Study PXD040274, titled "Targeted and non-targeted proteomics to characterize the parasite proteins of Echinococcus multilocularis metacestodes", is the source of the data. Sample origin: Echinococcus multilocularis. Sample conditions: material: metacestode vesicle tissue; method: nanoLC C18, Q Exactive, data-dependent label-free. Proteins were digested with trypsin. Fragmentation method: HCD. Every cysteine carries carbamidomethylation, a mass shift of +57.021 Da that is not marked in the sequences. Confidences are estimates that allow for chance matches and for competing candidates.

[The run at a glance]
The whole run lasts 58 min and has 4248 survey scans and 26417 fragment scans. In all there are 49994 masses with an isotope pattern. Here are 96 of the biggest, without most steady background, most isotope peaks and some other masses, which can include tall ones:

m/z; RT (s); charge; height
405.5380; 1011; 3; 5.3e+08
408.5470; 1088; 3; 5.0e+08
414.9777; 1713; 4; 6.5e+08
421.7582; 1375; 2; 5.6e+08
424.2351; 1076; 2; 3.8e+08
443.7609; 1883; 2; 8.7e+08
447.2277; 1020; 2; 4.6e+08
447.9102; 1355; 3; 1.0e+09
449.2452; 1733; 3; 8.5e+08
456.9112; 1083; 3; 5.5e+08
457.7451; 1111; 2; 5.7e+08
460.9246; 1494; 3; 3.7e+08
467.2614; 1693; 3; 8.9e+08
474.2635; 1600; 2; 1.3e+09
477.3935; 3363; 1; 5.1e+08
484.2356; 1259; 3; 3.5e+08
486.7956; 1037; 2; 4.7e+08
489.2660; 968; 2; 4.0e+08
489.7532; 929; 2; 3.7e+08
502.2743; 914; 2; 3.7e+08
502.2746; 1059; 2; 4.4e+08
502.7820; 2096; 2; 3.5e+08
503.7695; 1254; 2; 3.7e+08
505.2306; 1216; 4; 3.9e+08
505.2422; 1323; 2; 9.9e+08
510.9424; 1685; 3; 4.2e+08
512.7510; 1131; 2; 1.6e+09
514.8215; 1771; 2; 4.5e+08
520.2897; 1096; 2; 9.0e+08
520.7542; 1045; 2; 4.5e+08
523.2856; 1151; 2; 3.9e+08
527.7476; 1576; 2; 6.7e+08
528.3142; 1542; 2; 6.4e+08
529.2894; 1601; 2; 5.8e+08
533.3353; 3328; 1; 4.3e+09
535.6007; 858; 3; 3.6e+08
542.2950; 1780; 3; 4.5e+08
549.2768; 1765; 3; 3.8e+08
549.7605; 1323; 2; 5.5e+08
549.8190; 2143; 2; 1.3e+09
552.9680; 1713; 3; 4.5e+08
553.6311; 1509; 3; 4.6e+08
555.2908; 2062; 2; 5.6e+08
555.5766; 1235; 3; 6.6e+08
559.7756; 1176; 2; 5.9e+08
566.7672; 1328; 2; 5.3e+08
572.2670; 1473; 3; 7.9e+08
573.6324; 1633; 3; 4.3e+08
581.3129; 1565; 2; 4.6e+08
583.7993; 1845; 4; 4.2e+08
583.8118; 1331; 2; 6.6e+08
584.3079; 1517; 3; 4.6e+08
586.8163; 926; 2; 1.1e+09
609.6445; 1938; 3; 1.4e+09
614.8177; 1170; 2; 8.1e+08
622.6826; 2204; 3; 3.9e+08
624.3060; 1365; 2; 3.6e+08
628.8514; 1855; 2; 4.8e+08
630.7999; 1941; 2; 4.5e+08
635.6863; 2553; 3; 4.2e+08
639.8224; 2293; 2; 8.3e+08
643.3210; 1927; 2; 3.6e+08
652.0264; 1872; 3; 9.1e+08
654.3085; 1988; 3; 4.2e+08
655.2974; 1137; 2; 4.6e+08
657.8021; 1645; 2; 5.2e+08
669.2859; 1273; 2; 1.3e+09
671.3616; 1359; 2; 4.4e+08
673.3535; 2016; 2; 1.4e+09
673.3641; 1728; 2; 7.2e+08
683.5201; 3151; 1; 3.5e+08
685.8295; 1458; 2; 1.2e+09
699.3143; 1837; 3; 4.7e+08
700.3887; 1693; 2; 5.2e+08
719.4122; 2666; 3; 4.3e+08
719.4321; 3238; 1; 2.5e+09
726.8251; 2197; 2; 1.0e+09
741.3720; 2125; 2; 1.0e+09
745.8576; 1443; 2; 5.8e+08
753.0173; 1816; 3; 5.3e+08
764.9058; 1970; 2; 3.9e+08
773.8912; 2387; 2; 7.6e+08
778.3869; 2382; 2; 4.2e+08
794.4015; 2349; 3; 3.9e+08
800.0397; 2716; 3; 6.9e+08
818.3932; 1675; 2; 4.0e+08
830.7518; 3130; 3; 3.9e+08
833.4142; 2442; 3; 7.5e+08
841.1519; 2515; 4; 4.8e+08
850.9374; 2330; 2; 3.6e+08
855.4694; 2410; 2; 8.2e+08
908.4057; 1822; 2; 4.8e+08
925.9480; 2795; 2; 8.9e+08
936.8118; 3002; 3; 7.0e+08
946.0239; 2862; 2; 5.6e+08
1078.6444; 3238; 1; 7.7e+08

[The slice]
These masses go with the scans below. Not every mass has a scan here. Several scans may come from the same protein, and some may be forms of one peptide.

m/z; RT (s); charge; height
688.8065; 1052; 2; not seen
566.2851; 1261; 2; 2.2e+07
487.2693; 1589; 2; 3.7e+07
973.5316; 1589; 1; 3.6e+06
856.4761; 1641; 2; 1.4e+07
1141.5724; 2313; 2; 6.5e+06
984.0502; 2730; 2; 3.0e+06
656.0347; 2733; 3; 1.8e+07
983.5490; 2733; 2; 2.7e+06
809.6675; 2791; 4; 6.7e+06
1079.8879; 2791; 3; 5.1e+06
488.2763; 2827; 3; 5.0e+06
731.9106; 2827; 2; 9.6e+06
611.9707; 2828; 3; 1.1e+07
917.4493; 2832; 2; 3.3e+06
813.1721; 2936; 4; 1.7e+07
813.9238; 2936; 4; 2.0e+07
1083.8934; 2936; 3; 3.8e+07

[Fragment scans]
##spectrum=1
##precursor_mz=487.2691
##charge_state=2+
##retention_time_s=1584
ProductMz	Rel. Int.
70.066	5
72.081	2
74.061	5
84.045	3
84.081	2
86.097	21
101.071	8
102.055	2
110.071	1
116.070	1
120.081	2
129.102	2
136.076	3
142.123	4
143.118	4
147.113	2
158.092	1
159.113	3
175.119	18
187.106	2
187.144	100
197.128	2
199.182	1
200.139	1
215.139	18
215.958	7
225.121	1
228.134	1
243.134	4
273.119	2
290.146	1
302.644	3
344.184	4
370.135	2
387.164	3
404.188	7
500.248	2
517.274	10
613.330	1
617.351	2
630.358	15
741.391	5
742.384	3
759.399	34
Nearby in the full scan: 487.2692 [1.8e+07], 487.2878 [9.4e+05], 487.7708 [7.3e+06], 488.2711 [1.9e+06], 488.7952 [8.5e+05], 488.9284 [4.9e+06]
Likeliest peptide: TIELLNDR
Assignment confidence: 99%
Runners-up: n/a
Annotation: {"74.061": "a(1)", "84.045": "Imm-E-H2O", "86.097": "Imm-L/I", "102.055": "Imm-E", "158.092": "y(1)-NH3", "175.119": "y(1)", "187.144": "a(2)", "197.128": "b(2)-H2O", "200.139": "LN-CO internal", "215.139": "b(2)", "225.121": "IE-H2O internal", "228.134": "LN internal", "243.134": "IE internal", "273.119": "y(2)-NH3", "290.146": "y(2)", "344.184": "b(3)", "387.164": "y(3)-NH3", "404.188": "y(3)", "500.248": "y(4)-NH3", "517.274": "y(4)", "613.330": "y(5)-NH3", "630.358": "y(5)", "741.391": "y(6)-H2O", "759.399": "y(6)"}

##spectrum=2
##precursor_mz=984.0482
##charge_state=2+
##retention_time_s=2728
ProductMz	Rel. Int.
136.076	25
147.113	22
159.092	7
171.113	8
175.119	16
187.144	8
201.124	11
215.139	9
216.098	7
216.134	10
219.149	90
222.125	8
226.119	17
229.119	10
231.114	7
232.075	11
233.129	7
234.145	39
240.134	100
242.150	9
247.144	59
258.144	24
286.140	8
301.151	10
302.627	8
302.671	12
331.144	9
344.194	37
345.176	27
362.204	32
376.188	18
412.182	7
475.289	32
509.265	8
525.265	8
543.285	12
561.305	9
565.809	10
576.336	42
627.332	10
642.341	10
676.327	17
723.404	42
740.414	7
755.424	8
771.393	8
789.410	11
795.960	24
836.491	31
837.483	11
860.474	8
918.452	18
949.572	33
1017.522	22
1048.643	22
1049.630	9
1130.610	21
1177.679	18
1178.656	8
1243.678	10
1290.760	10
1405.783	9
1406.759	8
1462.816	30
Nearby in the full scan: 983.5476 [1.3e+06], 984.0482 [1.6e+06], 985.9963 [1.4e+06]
Likeliest peptide: FVEKGDLEVLLFTLQSK selected as M+1
Assignment confidence: 99%
Runners-up: n/a
Annotation: {"147.113": "y(1)", "187.144": "TL-CO internal", "201.124": "VE-CO internal", "215.139": "TL internal", "216.098": "QS internal", "216.134": "y(2)-H2O", "219.149": "a(2)", "229.119": "VE internal", "234.145": "y(2)", "240.134": "EK-H2O internal", "242.150": "LQ internal", "247.144": "b(2)", "258.144": "EK internal", "286.140": "GDL internal", "301.151": "KGD internal", "344.194": "y(3)-H2O", "345.176": "y(3)-NH3", "362.204": "y(3)", "376.188": "b(3)", "475.289": "y(4)", "509.265": "b(9)++", "543.285": "b(5)-H2O", "561.305": "b(5)", "565.809": "b(10)++", "576.336": "y(5)", "676.327": "b(6)", "723.404": "y(6)", "771.393": "b(7)-H2O", "789.410": "b(7)", "795.960": "y(14)++", "836.491": "y(7)", "860.474": "y(15)++", "918.452": "b(8)", "949.572": "y(8)", "1017.522": "b(9)", "1048.643": "y(9)", "1130.610": "b(10)", "1177.679": "y(10)", "1243.678": "b(11)", "1290.760": "y(11)", "1405.783": "y(12)", "1462.816": "y(13)"}

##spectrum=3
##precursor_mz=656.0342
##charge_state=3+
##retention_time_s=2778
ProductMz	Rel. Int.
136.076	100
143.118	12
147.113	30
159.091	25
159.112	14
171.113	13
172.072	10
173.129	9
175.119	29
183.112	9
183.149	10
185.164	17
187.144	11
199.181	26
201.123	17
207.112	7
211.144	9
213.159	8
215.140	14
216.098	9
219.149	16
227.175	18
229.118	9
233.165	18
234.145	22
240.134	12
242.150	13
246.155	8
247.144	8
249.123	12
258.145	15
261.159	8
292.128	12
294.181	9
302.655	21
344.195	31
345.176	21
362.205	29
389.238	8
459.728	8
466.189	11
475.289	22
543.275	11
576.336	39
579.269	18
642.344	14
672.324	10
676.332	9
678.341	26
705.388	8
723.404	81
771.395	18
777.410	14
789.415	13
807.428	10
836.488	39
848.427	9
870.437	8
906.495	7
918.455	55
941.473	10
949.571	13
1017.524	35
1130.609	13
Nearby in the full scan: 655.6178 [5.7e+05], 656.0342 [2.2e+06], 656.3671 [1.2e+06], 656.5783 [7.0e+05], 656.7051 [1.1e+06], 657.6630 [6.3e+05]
Likeliest peptide: FVEKGDLEVLLFTLQSK
Assignment confidence: 99%
Runners-up: n/a
Annotation: {"147.113": "y(1)", "185.164": "VL-CO internal", "187.144": "TL-CO internal", "199.181": "LL-CO internal", "201.123": "VE-CO internal", "213.159": "VL internal", "215.140": "TL internal", "216.098": "QS internal", "219.149": "a(2)", "227.175": "LL internal", "229.118": "VE internal", "233.165": "LF-CO internal", "234.145": "y(2)", "240.134": "EK-H2O internal", "242.150": "LQ internal", "247.144": "b(2)", "249.123": "FT internal", "258.145": "EK internal", "261.159": "LF internal", "344.195": "y(3)-H2O", "345.176": "y(3)-NH3", "362.205": "y(3)", "459.728": "b(8)++", "475.289": "y(4)", "576.336": "y(5)", "676.332": "b(6)", "705.388": "y(6)-H2O", "723.404": "y(6)", "789.415": "b(7)", "836.488": "y(7)", "918.455": "b(8)", "949.571": "y(8)", "1017.524": "b(9)", "1130.609": "b(10)"}

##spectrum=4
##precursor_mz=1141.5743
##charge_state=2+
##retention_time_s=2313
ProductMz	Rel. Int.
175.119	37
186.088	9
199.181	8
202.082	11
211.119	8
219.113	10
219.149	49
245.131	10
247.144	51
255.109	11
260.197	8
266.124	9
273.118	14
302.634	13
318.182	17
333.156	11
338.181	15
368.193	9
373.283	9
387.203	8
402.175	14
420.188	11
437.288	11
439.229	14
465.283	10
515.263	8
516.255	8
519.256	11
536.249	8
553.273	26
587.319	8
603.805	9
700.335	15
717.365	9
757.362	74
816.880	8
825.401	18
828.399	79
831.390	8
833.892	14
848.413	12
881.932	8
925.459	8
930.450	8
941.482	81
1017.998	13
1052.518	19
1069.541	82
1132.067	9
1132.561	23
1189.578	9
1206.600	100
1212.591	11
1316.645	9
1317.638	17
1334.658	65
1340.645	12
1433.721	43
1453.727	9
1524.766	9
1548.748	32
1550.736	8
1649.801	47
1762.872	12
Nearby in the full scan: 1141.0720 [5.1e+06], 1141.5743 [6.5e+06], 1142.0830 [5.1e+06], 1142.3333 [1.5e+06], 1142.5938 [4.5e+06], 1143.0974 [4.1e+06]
Likeliest peptide: VFANSLTDVQHQLAGFNTYR selected as M+1
Assignment confidence: 99%
Runners-up: n/a
Annotation: {"175.119": "y(1)", "186.088": "AN internal", "202.082": "NS internal", "219.113": "FA internal", "219.149": "a(2)", "247.144": "b(2)", "255.109": "ANS-H2O internal", "266.124": "QH internal", "273.118": "ANS internal", "318.182": "b(3)", "333.156": "FAN internal", "338.181": "y(2)", "420.188": "FANS internal", "439.229": "y(3)", "519.256": "b(5)", "536.249": "y(4)-NH3", "553.273": "y(4)", "603.805": "y(10)++", "700.335": "y(5)", "717.365": "y(12)++", "757.362": "y(6)", "816.880": "y(14)-NH3++", "825.401": "y(14)++", "828.399": "y(7)", "831.390": "b(8)-NH3", "848.413": "b(8)", "881.932": "y(15)++", "925.459": "y(16)++", "930.450": "b(9)-NH3", "941.482": "y(8)", "1017.998": "y(18)++", "1052.518": "y(9)-NH3", "1069.541": "y(9)", "1132.067": "precursor-H2O++", "1132.561": "precursor-NH3++", "1189.578": "y(10)-NH3", "1206.600": "y(10)", "1212.591": "b(11)", "1316.645": "y(11)-H2O", "1317.638": "y(11)-NH3", "1334.658": "y(11)", "1340.645": "b(12)", "1433.721": "y(12)", "1453.727": "b(13)", "1524.766": "b(14)", "1548.748": "y(13)", "1649.801": "y(14)", "1762.872": "y(15)"}

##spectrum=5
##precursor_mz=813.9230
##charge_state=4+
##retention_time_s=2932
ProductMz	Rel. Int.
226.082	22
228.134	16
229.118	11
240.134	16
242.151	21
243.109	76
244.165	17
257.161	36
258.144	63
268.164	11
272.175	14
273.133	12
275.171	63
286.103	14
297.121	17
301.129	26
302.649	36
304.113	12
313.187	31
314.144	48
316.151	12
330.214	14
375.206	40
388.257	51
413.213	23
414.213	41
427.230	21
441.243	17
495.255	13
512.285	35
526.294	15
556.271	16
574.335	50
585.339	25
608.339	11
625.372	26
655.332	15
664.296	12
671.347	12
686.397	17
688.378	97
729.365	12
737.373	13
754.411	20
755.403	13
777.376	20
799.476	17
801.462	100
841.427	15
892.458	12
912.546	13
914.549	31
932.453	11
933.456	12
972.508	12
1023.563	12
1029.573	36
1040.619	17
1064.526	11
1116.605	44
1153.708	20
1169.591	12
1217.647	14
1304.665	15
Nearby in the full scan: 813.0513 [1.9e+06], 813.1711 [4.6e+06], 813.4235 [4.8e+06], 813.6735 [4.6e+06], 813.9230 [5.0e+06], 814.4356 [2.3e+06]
Likeliest peptide: VVNQALESSQLLDKYEQSTSDLLNWIQK selected as M+3
Assignment confidence: 95%
Runners-up: n/a
Annotation: {"228.134": "LN internal", "229.118": "LD internal", "242.151": "QL internal", "243.109": "NQ internal", "257.161": "y(2)-H2O", "258.144": "y(2)-NH3", "273.133": "NW-CO internal", "275.171": "y(2)", "286.103": "ESS-H2O internal", "301.129": "NW internal", "304.113": "ESS internal", "313.187": "b(3)", "314.144": "NQA internal", "316.151": "SDL internal", "388.257": "y(3)", "413.213": "VNQA internal", "414.213": "LNW internal", "427.230": "NQAL internal", "441.243": "b(4)", "495.255": "b(5)-NH3", "512.285": "b(5)", "574.335": "y(4)", "608.339": "b(6)-NH3", "625.372": "b(6)", "671.347": "y(5)-NH3", "688.378": "y(5)", "737.373": "b(7)-NH3", "754.411": "b(7)", "801.462": "y(6)", "841.427": "b(8)", "914.549": "y(7)", "1029.573": "y(8)", "1116.605": "y(9)", "1217.647": "y(10)", "1304.665": "y(11)"}

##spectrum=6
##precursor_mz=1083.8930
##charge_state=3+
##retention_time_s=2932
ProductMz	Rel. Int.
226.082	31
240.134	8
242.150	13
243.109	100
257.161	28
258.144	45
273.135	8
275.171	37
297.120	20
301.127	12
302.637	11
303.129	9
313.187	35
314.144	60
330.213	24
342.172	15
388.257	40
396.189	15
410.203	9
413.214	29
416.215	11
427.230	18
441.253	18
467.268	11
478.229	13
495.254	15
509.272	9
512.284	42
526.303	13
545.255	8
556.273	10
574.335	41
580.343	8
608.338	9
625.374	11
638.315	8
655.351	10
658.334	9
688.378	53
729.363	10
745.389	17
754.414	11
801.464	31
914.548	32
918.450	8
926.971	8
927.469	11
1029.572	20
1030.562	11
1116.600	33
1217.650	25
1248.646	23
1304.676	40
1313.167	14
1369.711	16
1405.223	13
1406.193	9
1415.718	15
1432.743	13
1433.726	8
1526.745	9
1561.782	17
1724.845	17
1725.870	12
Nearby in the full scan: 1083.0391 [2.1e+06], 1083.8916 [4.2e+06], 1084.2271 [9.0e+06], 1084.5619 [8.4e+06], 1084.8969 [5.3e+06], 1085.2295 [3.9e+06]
Likeliest peptide: VVNQALESSQLLDKYEQSTSDLLNWIQK
Assignment confidence: 99%
Runners-up: n/a
Annotation: {"242.150": "QL internal", "243.109": "NQ internal", "257.161": "y(2)-H2O", "258.144": "y(2)-NH3", "275.171": "y(2)", "303.129": "SSQ internal", "313.187": "b(3)", "314.144": "NQA internal", "388.257": "y(3)", "413.214": "VNQA internal", "416.215": "SSQL internal", "427.230": "NQAL internal", "441.253": "b(4)", "495.254": "b(5)-NH3", "512.284": "b(5)", "574.335": "y(4)", "608.338": "b(6)-NH3", "625.374": "b(6)", "688.378": "y(5)", "754.414": "b(7)", "801.464": "y(6)", "914.548": "y(7)", "918.450": "y(15)-NH3++", "926.971": "y(15)++", "927.469": "y(15)++ M+1", "1029.572": "y(8)", "1116.600": "y(9)", "1217.650": "y(10)", "1248.646": "y(21)++", "1304.676": "y(11)", "1313.167": "y(22)++", "1369.711": "y(23)++", "1405.223": "y(24)++", "1415.718": "y(12)-NH3", "1432.743": "y(12)", "1561.782": "y(13)", "1724.845": "y(14)"}

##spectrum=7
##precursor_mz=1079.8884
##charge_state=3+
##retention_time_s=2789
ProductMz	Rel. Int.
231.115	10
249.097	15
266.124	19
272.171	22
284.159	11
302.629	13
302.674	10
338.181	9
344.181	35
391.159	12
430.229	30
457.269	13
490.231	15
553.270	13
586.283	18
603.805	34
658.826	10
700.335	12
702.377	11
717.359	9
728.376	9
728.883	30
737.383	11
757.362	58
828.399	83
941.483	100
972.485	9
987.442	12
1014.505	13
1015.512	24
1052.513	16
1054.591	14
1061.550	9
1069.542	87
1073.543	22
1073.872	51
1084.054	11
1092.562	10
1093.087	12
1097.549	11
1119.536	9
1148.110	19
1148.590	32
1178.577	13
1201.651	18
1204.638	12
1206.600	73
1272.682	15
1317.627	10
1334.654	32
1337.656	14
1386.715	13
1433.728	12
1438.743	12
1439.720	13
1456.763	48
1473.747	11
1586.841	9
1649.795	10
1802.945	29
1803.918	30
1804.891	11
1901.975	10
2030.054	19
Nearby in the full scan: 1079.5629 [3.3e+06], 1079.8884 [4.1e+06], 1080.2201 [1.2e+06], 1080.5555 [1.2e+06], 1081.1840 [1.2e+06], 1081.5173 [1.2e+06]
Likeliest peptide: TIELLNDRVFANSLTDVQHQLAGFNTYR selected as M+2
Assignment confidence: 99%
Runners-up: n/a
Annotation: {"266.124": "QH internal", "338.181": "y(2)", "344.181": "b(3)", "457.269": "b(4)", "553.270": "y(4)", "603.805": "y(10)++", "658.826": "y(11)-H2O++", "700.335": "y(5)", "717.359": "y(12)++", "728.376": "b(13)-H2O++", "728.883": "b(13)-NH3++", "737.383": "b(13)++", "757.362": "y(6)", "828.399": "y(7)", "941.483": "y(8)", "1015.512": "b(18)++", "1052.513": "y(9)-NH3", "1054.591": "b(9)", "1069.542": "y(9)", "1073.543": "precursor-NH3+++", "1073.872": "precursor-NH3+++ M+1", "1084.054": "b(19)++", "1148.110": "b(20)++", "1201.651": "b(10)", "1204.638": "b(21)++", "1206.600": "y(10)", "1272.682": "b(11)", "1317.627": "y(11)-NH3", "1334.654": "y(11)", "1386.715": "b(12)", "1433.728": "y(12)", "1456.763": "b(13)-NH3", "1473.747": "b(13)", "1586.841": "b(14)", "1649.795": "y(14)", "1802.945": "b(16)", "1901.975": "b(17)", "2030.054": "b(18)"}

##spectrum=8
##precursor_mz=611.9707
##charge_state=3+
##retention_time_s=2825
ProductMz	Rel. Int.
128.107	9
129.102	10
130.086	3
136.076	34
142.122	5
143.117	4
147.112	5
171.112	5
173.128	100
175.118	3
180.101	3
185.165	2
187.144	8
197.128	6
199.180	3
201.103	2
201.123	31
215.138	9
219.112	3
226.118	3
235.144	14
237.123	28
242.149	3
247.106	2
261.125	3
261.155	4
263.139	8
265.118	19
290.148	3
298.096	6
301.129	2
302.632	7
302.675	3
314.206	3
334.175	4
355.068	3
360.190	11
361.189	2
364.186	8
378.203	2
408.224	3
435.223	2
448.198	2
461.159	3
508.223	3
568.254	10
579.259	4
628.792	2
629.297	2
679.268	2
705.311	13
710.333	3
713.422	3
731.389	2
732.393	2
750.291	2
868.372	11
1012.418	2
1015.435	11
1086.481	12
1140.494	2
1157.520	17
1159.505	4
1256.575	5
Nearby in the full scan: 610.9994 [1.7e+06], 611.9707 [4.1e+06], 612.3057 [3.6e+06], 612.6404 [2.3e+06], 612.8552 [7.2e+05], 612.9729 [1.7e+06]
Likeliest peptide: SIITYVAAFYHCFNK
Assignment confidence: 99%
Runners-up: n/a
Annotation: {"129.102": "y(1)-H2O", "130.086": "y(1)-NH3", "136.076": "Imm-Y", "143.117": "VA-CO internal", "147.112": "y(1)", "171.112": "VA internal", "173.128": "a(2)", "187.144": "IT-CO internal", "197.128": "IT-H2O internal", "201.123": "b(2)", "215.138": "IT internal", "219.112": "AF internal", "235.144": "YV-CO internal", "237.123": "TY-CO internal", "242.149": "VAA internal", "247.106": "TY-H2O internal", "261.155": "y(2)", "263.139": "YV internal", "265.118": "TY internal", "290.148": "AAF internal", "298.096": "HC internal", "301.129": "YH internal", "314.206": "b(3)", "334.175": "YVA internal", "360.190": "ITY-H2O internal", "364.186": "TYV internal", "378.203": "ITY internal", "408.224": "y(3)", "435.223": "TYVA internal", "448.198": "FYH internal", "461.159": "YHC internal", "508.223": "y(7)++", "568.254": "y(4)", "579.259": "y(9)++", "628.792": "y(10)++", "629.297": "y(10)++ M+1", "705.311": "y(5)", "710.333": "y(11)++", "868.372": "y(6)", "1015.435": "y(7)", "1086.481": "y(8)", "1140.494": "y(9)-NH3", "1157.520": "y(9)", "1256.575": "y(10)"}

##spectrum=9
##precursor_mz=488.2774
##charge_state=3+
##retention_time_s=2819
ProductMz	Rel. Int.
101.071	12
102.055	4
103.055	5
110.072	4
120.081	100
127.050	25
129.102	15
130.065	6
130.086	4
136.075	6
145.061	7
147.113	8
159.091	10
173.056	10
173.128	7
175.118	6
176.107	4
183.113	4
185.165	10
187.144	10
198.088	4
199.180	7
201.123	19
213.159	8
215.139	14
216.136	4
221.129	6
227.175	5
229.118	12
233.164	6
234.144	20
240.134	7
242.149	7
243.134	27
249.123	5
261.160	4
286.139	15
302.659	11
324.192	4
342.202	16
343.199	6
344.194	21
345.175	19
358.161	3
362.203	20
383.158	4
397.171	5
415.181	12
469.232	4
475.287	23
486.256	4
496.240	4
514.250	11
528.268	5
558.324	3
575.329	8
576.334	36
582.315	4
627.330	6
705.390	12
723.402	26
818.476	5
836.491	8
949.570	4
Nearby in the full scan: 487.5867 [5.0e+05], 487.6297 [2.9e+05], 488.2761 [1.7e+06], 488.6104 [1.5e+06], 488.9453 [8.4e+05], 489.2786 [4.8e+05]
Compared with scan 3, the neutral mass is about 503.27 Da lighter. The peaks in common include scan 3's y(1), y(2), y(3), y(4), y(5), y(6), y(7) and y(8). Moved by the same mass: scan 3's b(6) to 173.056 (b(2) here), b(7) to 286.139 (b(3) here), b(8) to 415.181 (b(4) here), b(9) to 514.250 (b(5) here), b(10) to 627.330 (b(6) here).
Likeliest peptide: GDLEVLLFTLQSK
Assignment confidence: 99%
Runners-up: n/a
Annotation: {"101.071": "Imm-Q", "102.055": "Imm-E", "120.081": "Imm-F", "129.102": "y(1)-H2O", "130.086": "y(1)-NH3", "145.061": "a(2)", "147.113": "y(1)", "173.056": "b(2)", "185.165": "VL-CO internal", "187.144": "TL-CO internal", "199.180": "LL-CO internal", "201.123": "DL-CO internal", "213.159": "VL internal", "215.139": "TL internal", "216.136": "y(2)-H2O", "221.129": "FT-CO internal", "227.175": "LL internal", "229.118": "DL internal", "233.164": "LF-CO internal", "234.144": "y(2)", "242.149": "LQ internal", "243.134": "LE internal", "249.123": "FT internal", "261.160": "LF internal", "286.139": "b(3)", "324.192": "LEV-H2O internal", "342.202": "LEV internal", "343.199": "TLQ internal", "344.194": "y(3)-H2O", "345.175": "y(3)-NH3", "358.161": "DLE internal", "362.203": "y(3)", "397.171": "b(4)-H2O", "415.181": "b(4)", "475.287": "y(4)", "486.256": "a(5)", "496.240": "b(5)-H2O", "514.250": "b(5)", "558.324": "y(5)-H2O", "576.334": "y(5)", "627.330": "b(6)", "705.390": "y(6)-H2O", "723.402": "y(6)", "818.476": "y(7)-H2O", "836.491": "y(7)", "949.570": "y(8)"}

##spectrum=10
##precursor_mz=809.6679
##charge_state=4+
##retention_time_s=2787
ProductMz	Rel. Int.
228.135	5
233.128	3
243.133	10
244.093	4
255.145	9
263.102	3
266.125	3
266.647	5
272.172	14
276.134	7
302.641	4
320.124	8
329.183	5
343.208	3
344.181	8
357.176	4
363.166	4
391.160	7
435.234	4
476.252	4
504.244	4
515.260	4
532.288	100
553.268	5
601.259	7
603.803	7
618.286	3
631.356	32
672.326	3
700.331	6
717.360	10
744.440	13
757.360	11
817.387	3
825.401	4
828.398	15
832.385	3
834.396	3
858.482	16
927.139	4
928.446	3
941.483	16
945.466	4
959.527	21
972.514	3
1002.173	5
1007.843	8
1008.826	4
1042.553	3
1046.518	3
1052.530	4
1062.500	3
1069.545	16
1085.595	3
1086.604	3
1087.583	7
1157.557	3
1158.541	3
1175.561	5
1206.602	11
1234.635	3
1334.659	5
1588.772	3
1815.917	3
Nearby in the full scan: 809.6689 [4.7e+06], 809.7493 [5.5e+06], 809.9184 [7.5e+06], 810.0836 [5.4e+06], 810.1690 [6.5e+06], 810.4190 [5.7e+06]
Likeliest peptide: TIELLNDRVFANSLTDVQHQLAGFNTYR
Assignment confidence: 90%
Runners-up: n/a
Annotation: {"276.134": "AGF internal", "344.181": "b(3)", "363.166": "FNT internal", "553.268": "y(4)", "603.803": "y(10)++", "700.331": "y(5)", "717.360": "y(12)++", "757.360": "y(6)", "825.401": "y(14)++", "828.398": "y(7)", "927.139": "y(24)+++", "941.483": "y(8)", "1007.843": "y(26)+++", "1052.530": "y(9)-NH3", "1069.545": "y(9)", "1206.602": "y(10)", "1334.659": "y(11)"}

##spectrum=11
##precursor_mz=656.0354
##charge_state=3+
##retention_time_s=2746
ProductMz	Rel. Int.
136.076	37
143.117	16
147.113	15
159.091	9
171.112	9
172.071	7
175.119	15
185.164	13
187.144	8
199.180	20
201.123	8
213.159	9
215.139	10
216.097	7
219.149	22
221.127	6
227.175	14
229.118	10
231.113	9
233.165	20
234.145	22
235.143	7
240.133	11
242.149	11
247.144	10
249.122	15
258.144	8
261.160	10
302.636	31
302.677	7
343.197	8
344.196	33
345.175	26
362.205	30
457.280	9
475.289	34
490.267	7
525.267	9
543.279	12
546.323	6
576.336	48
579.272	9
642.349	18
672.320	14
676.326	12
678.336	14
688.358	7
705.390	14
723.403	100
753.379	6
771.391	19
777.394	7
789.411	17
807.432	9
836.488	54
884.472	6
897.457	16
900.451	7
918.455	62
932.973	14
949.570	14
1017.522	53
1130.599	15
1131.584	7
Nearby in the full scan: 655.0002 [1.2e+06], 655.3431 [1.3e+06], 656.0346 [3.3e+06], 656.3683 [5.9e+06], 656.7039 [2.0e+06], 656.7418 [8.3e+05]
Same precursor as scan 3. Shared peaks include that scan's y(1), y(2), y(3), y(4), y(5), y(6), y(7) and y(8).
Likeliest peptide: FVEKGDLEVLLFTLQSK
Assignment confidence: 99%
Runners-up: n/a
Annotation: {"147.113": "y(1)", "185.164": "VL-CO internal", "187.144": "TL-CO internal", "199.180": "LL-CO internal", "201.123": "VE-CO internal", "213.159": "VL internal", "215.139": "TL internal", "216.097": "QS internal", "219.149": "a(2)", "221.127": "FT-CO internal", "227.175": "LL internal", "229.118": "VE internal", "231.113": "FT-H2O internal", "233.165": "LF-CO internal", "234.145": "y(2)", "240.133": "EK-H2O internal", "242.149": "LQ internal", "247.144": "b(2)", "249.122": "FT internal", "258.144": "EK internal", "261.160": "LF internal", "343.197": "TLQ internal", "344.196": "y(3)-H2O", "345.175": "y(3)-NH3", "362.205": "y(3)", "457.280": "y(4)-H2O", "475.289": "y(4)", "490.267": "FTLQ internal", "576.336": "y(5)", "676.326": "b(6)", "705.390": "y(6)-H2O", "723.403": "y(6)", "789.411": "b(7)", "836.488": "y(7)", "900.451": "b(8)-H2O", "918.455": "b(8)", "949.570": "y(8)", "1017.522": "b(9)", "1130.599": "b(10)"}

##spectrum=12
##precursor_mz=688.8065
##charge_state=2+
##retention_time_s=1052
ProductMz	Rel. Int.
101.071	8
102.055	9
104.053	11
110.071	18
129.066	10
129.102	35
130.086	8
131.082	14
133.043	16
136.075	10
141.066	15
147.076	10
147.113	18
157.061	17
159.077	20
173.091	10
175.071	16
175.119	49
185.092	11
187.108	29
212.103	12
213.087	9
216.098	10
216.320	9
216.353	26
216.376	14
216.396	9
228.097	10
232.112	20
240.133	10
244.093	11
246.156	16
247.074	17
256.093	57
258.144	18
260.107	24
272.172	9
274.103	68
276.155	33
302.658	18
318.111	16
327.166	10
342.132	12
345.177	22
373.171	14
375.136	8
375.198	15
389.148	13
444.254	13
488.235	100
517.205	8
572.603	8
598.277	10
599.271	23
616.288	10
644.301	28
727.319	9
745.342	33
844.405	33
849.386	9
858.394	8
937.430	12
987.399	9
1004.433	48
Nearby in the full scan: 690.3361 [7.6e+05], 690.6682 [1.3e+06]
Likeliest peptide: ASDVCVEQPDEK
Assignment confidence: 99%
Runners-up: n/a
Annotation: {"101.071": "Imm-Q", "102.055": "Imm-E", "129.102": "y(1)-H2O", "130.086": "y(1)-NH3", "131.082": "a(2)", "133.043": "Imm-C(cam)", "141.066": "b(2)-H2O", "147.113": "y(1)", "159.077": "b(2)", "185.092": "PD-CO internal", "213.087": "PD internal", "232.112": "VC-CO internal", "256.093": "b(3)-H2O", "258.144": "y(2)-H2O", "260.107": "VC internal", "274.103": "b(3)", "276.155": "y(2)", "342.132": "PDE internal", "345.177": "a(4)", "373.171": "b(4)", "375.136": "DVC internal", "389.148": "CVE internal", "488.235": "y(4)", "517.205": "CVEQ internal", "598.277": "y(5)-H2O", "599.271": "y(5)-NH3", "616.288": "y(5)", "727.319": "y(6)-H2O", "745.342": "y(6)", "844.405": "y(7)", "987.399": "y(8)-NH3", "1004.433": "y(8)"}

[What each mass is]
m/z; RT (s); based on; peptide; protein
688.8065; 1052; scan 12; ASDVCVEQPDEK; Spectrin beta chain (A0A068YF82)
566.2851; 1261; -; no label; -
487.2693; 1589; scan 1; TIELLNDR; Spectrin beta chain (A0A068YF82)
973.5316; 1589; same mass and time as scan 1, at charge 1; TIELLNDR; Spectrin beta chain (A0A068YF82)
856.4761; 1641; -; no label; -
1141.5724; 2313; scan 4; VFANSLTDVQHQLAGFNTYR selected as M+1; Spectrin beta chain (A0A068YF82)
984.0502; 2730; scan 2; FVEKGDLEVLLFTLQSK selected as M+1; Spectrin beta chain (A0A068YF82)
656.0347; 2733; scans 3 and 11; FVEKGDLEVLLFTLQSK; Spectrin beta chain (A0A068YF82)
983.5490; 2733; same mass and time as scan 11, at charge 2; FVEKGDLEVLLFTLQSK; Spectrin beta chain (A0A068YF82)
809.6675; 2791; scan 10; TIELLNDRVFANSLTDVQHQLAGFNTYR; Spectrin beta chain (A0A068YF82)
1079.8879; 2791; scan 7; TIELLNDRVFANSLTDVQHQLAGFNTYR selected as M+2; Spectrin beta chain (A0A068YF82)
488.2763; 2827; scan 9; GDLEVLLFTLQSK; Spectrin beta chain (A0A068YF82)
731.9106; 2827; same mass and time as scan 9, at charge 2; GDLEVLLFTLQSK; Spectrin beta chain (A0A068YF82)
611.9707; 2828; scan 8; SIITYVAAFYHCFNK; Spectrin beta chain (A0A068YF82)
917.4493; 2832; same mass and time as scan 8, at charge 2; SIITYVAAFYHCFNK; Spectrin beta chain (A0A068YF82)
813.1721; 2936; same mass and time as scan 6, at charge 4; VVNQALESSQLLDKYEQSTSDLLNWIQK; Spectrin beta chain (A0A068YF82)
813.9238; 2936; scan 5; VVNQALESSQLLDKYEQSTSDLLNWIQK selected as M+3; Spectrin beta chain (A0A068YF82)
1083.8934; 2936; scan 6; VVNQALESSQLLDKYEQSTSDLLNWIQK; Spectrin beta chain (A0A068YF82)

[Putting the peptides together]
- Scans 1, 2, 3, 4, 5, 6, 7, 8, 9, 10, 11 and 12: 8 peptides of Spectrin beta chain (EmuJ_000849000, A0A068YF82). These scans cover residues 239-265, 279-334 and 342-358 of its 2332 residues.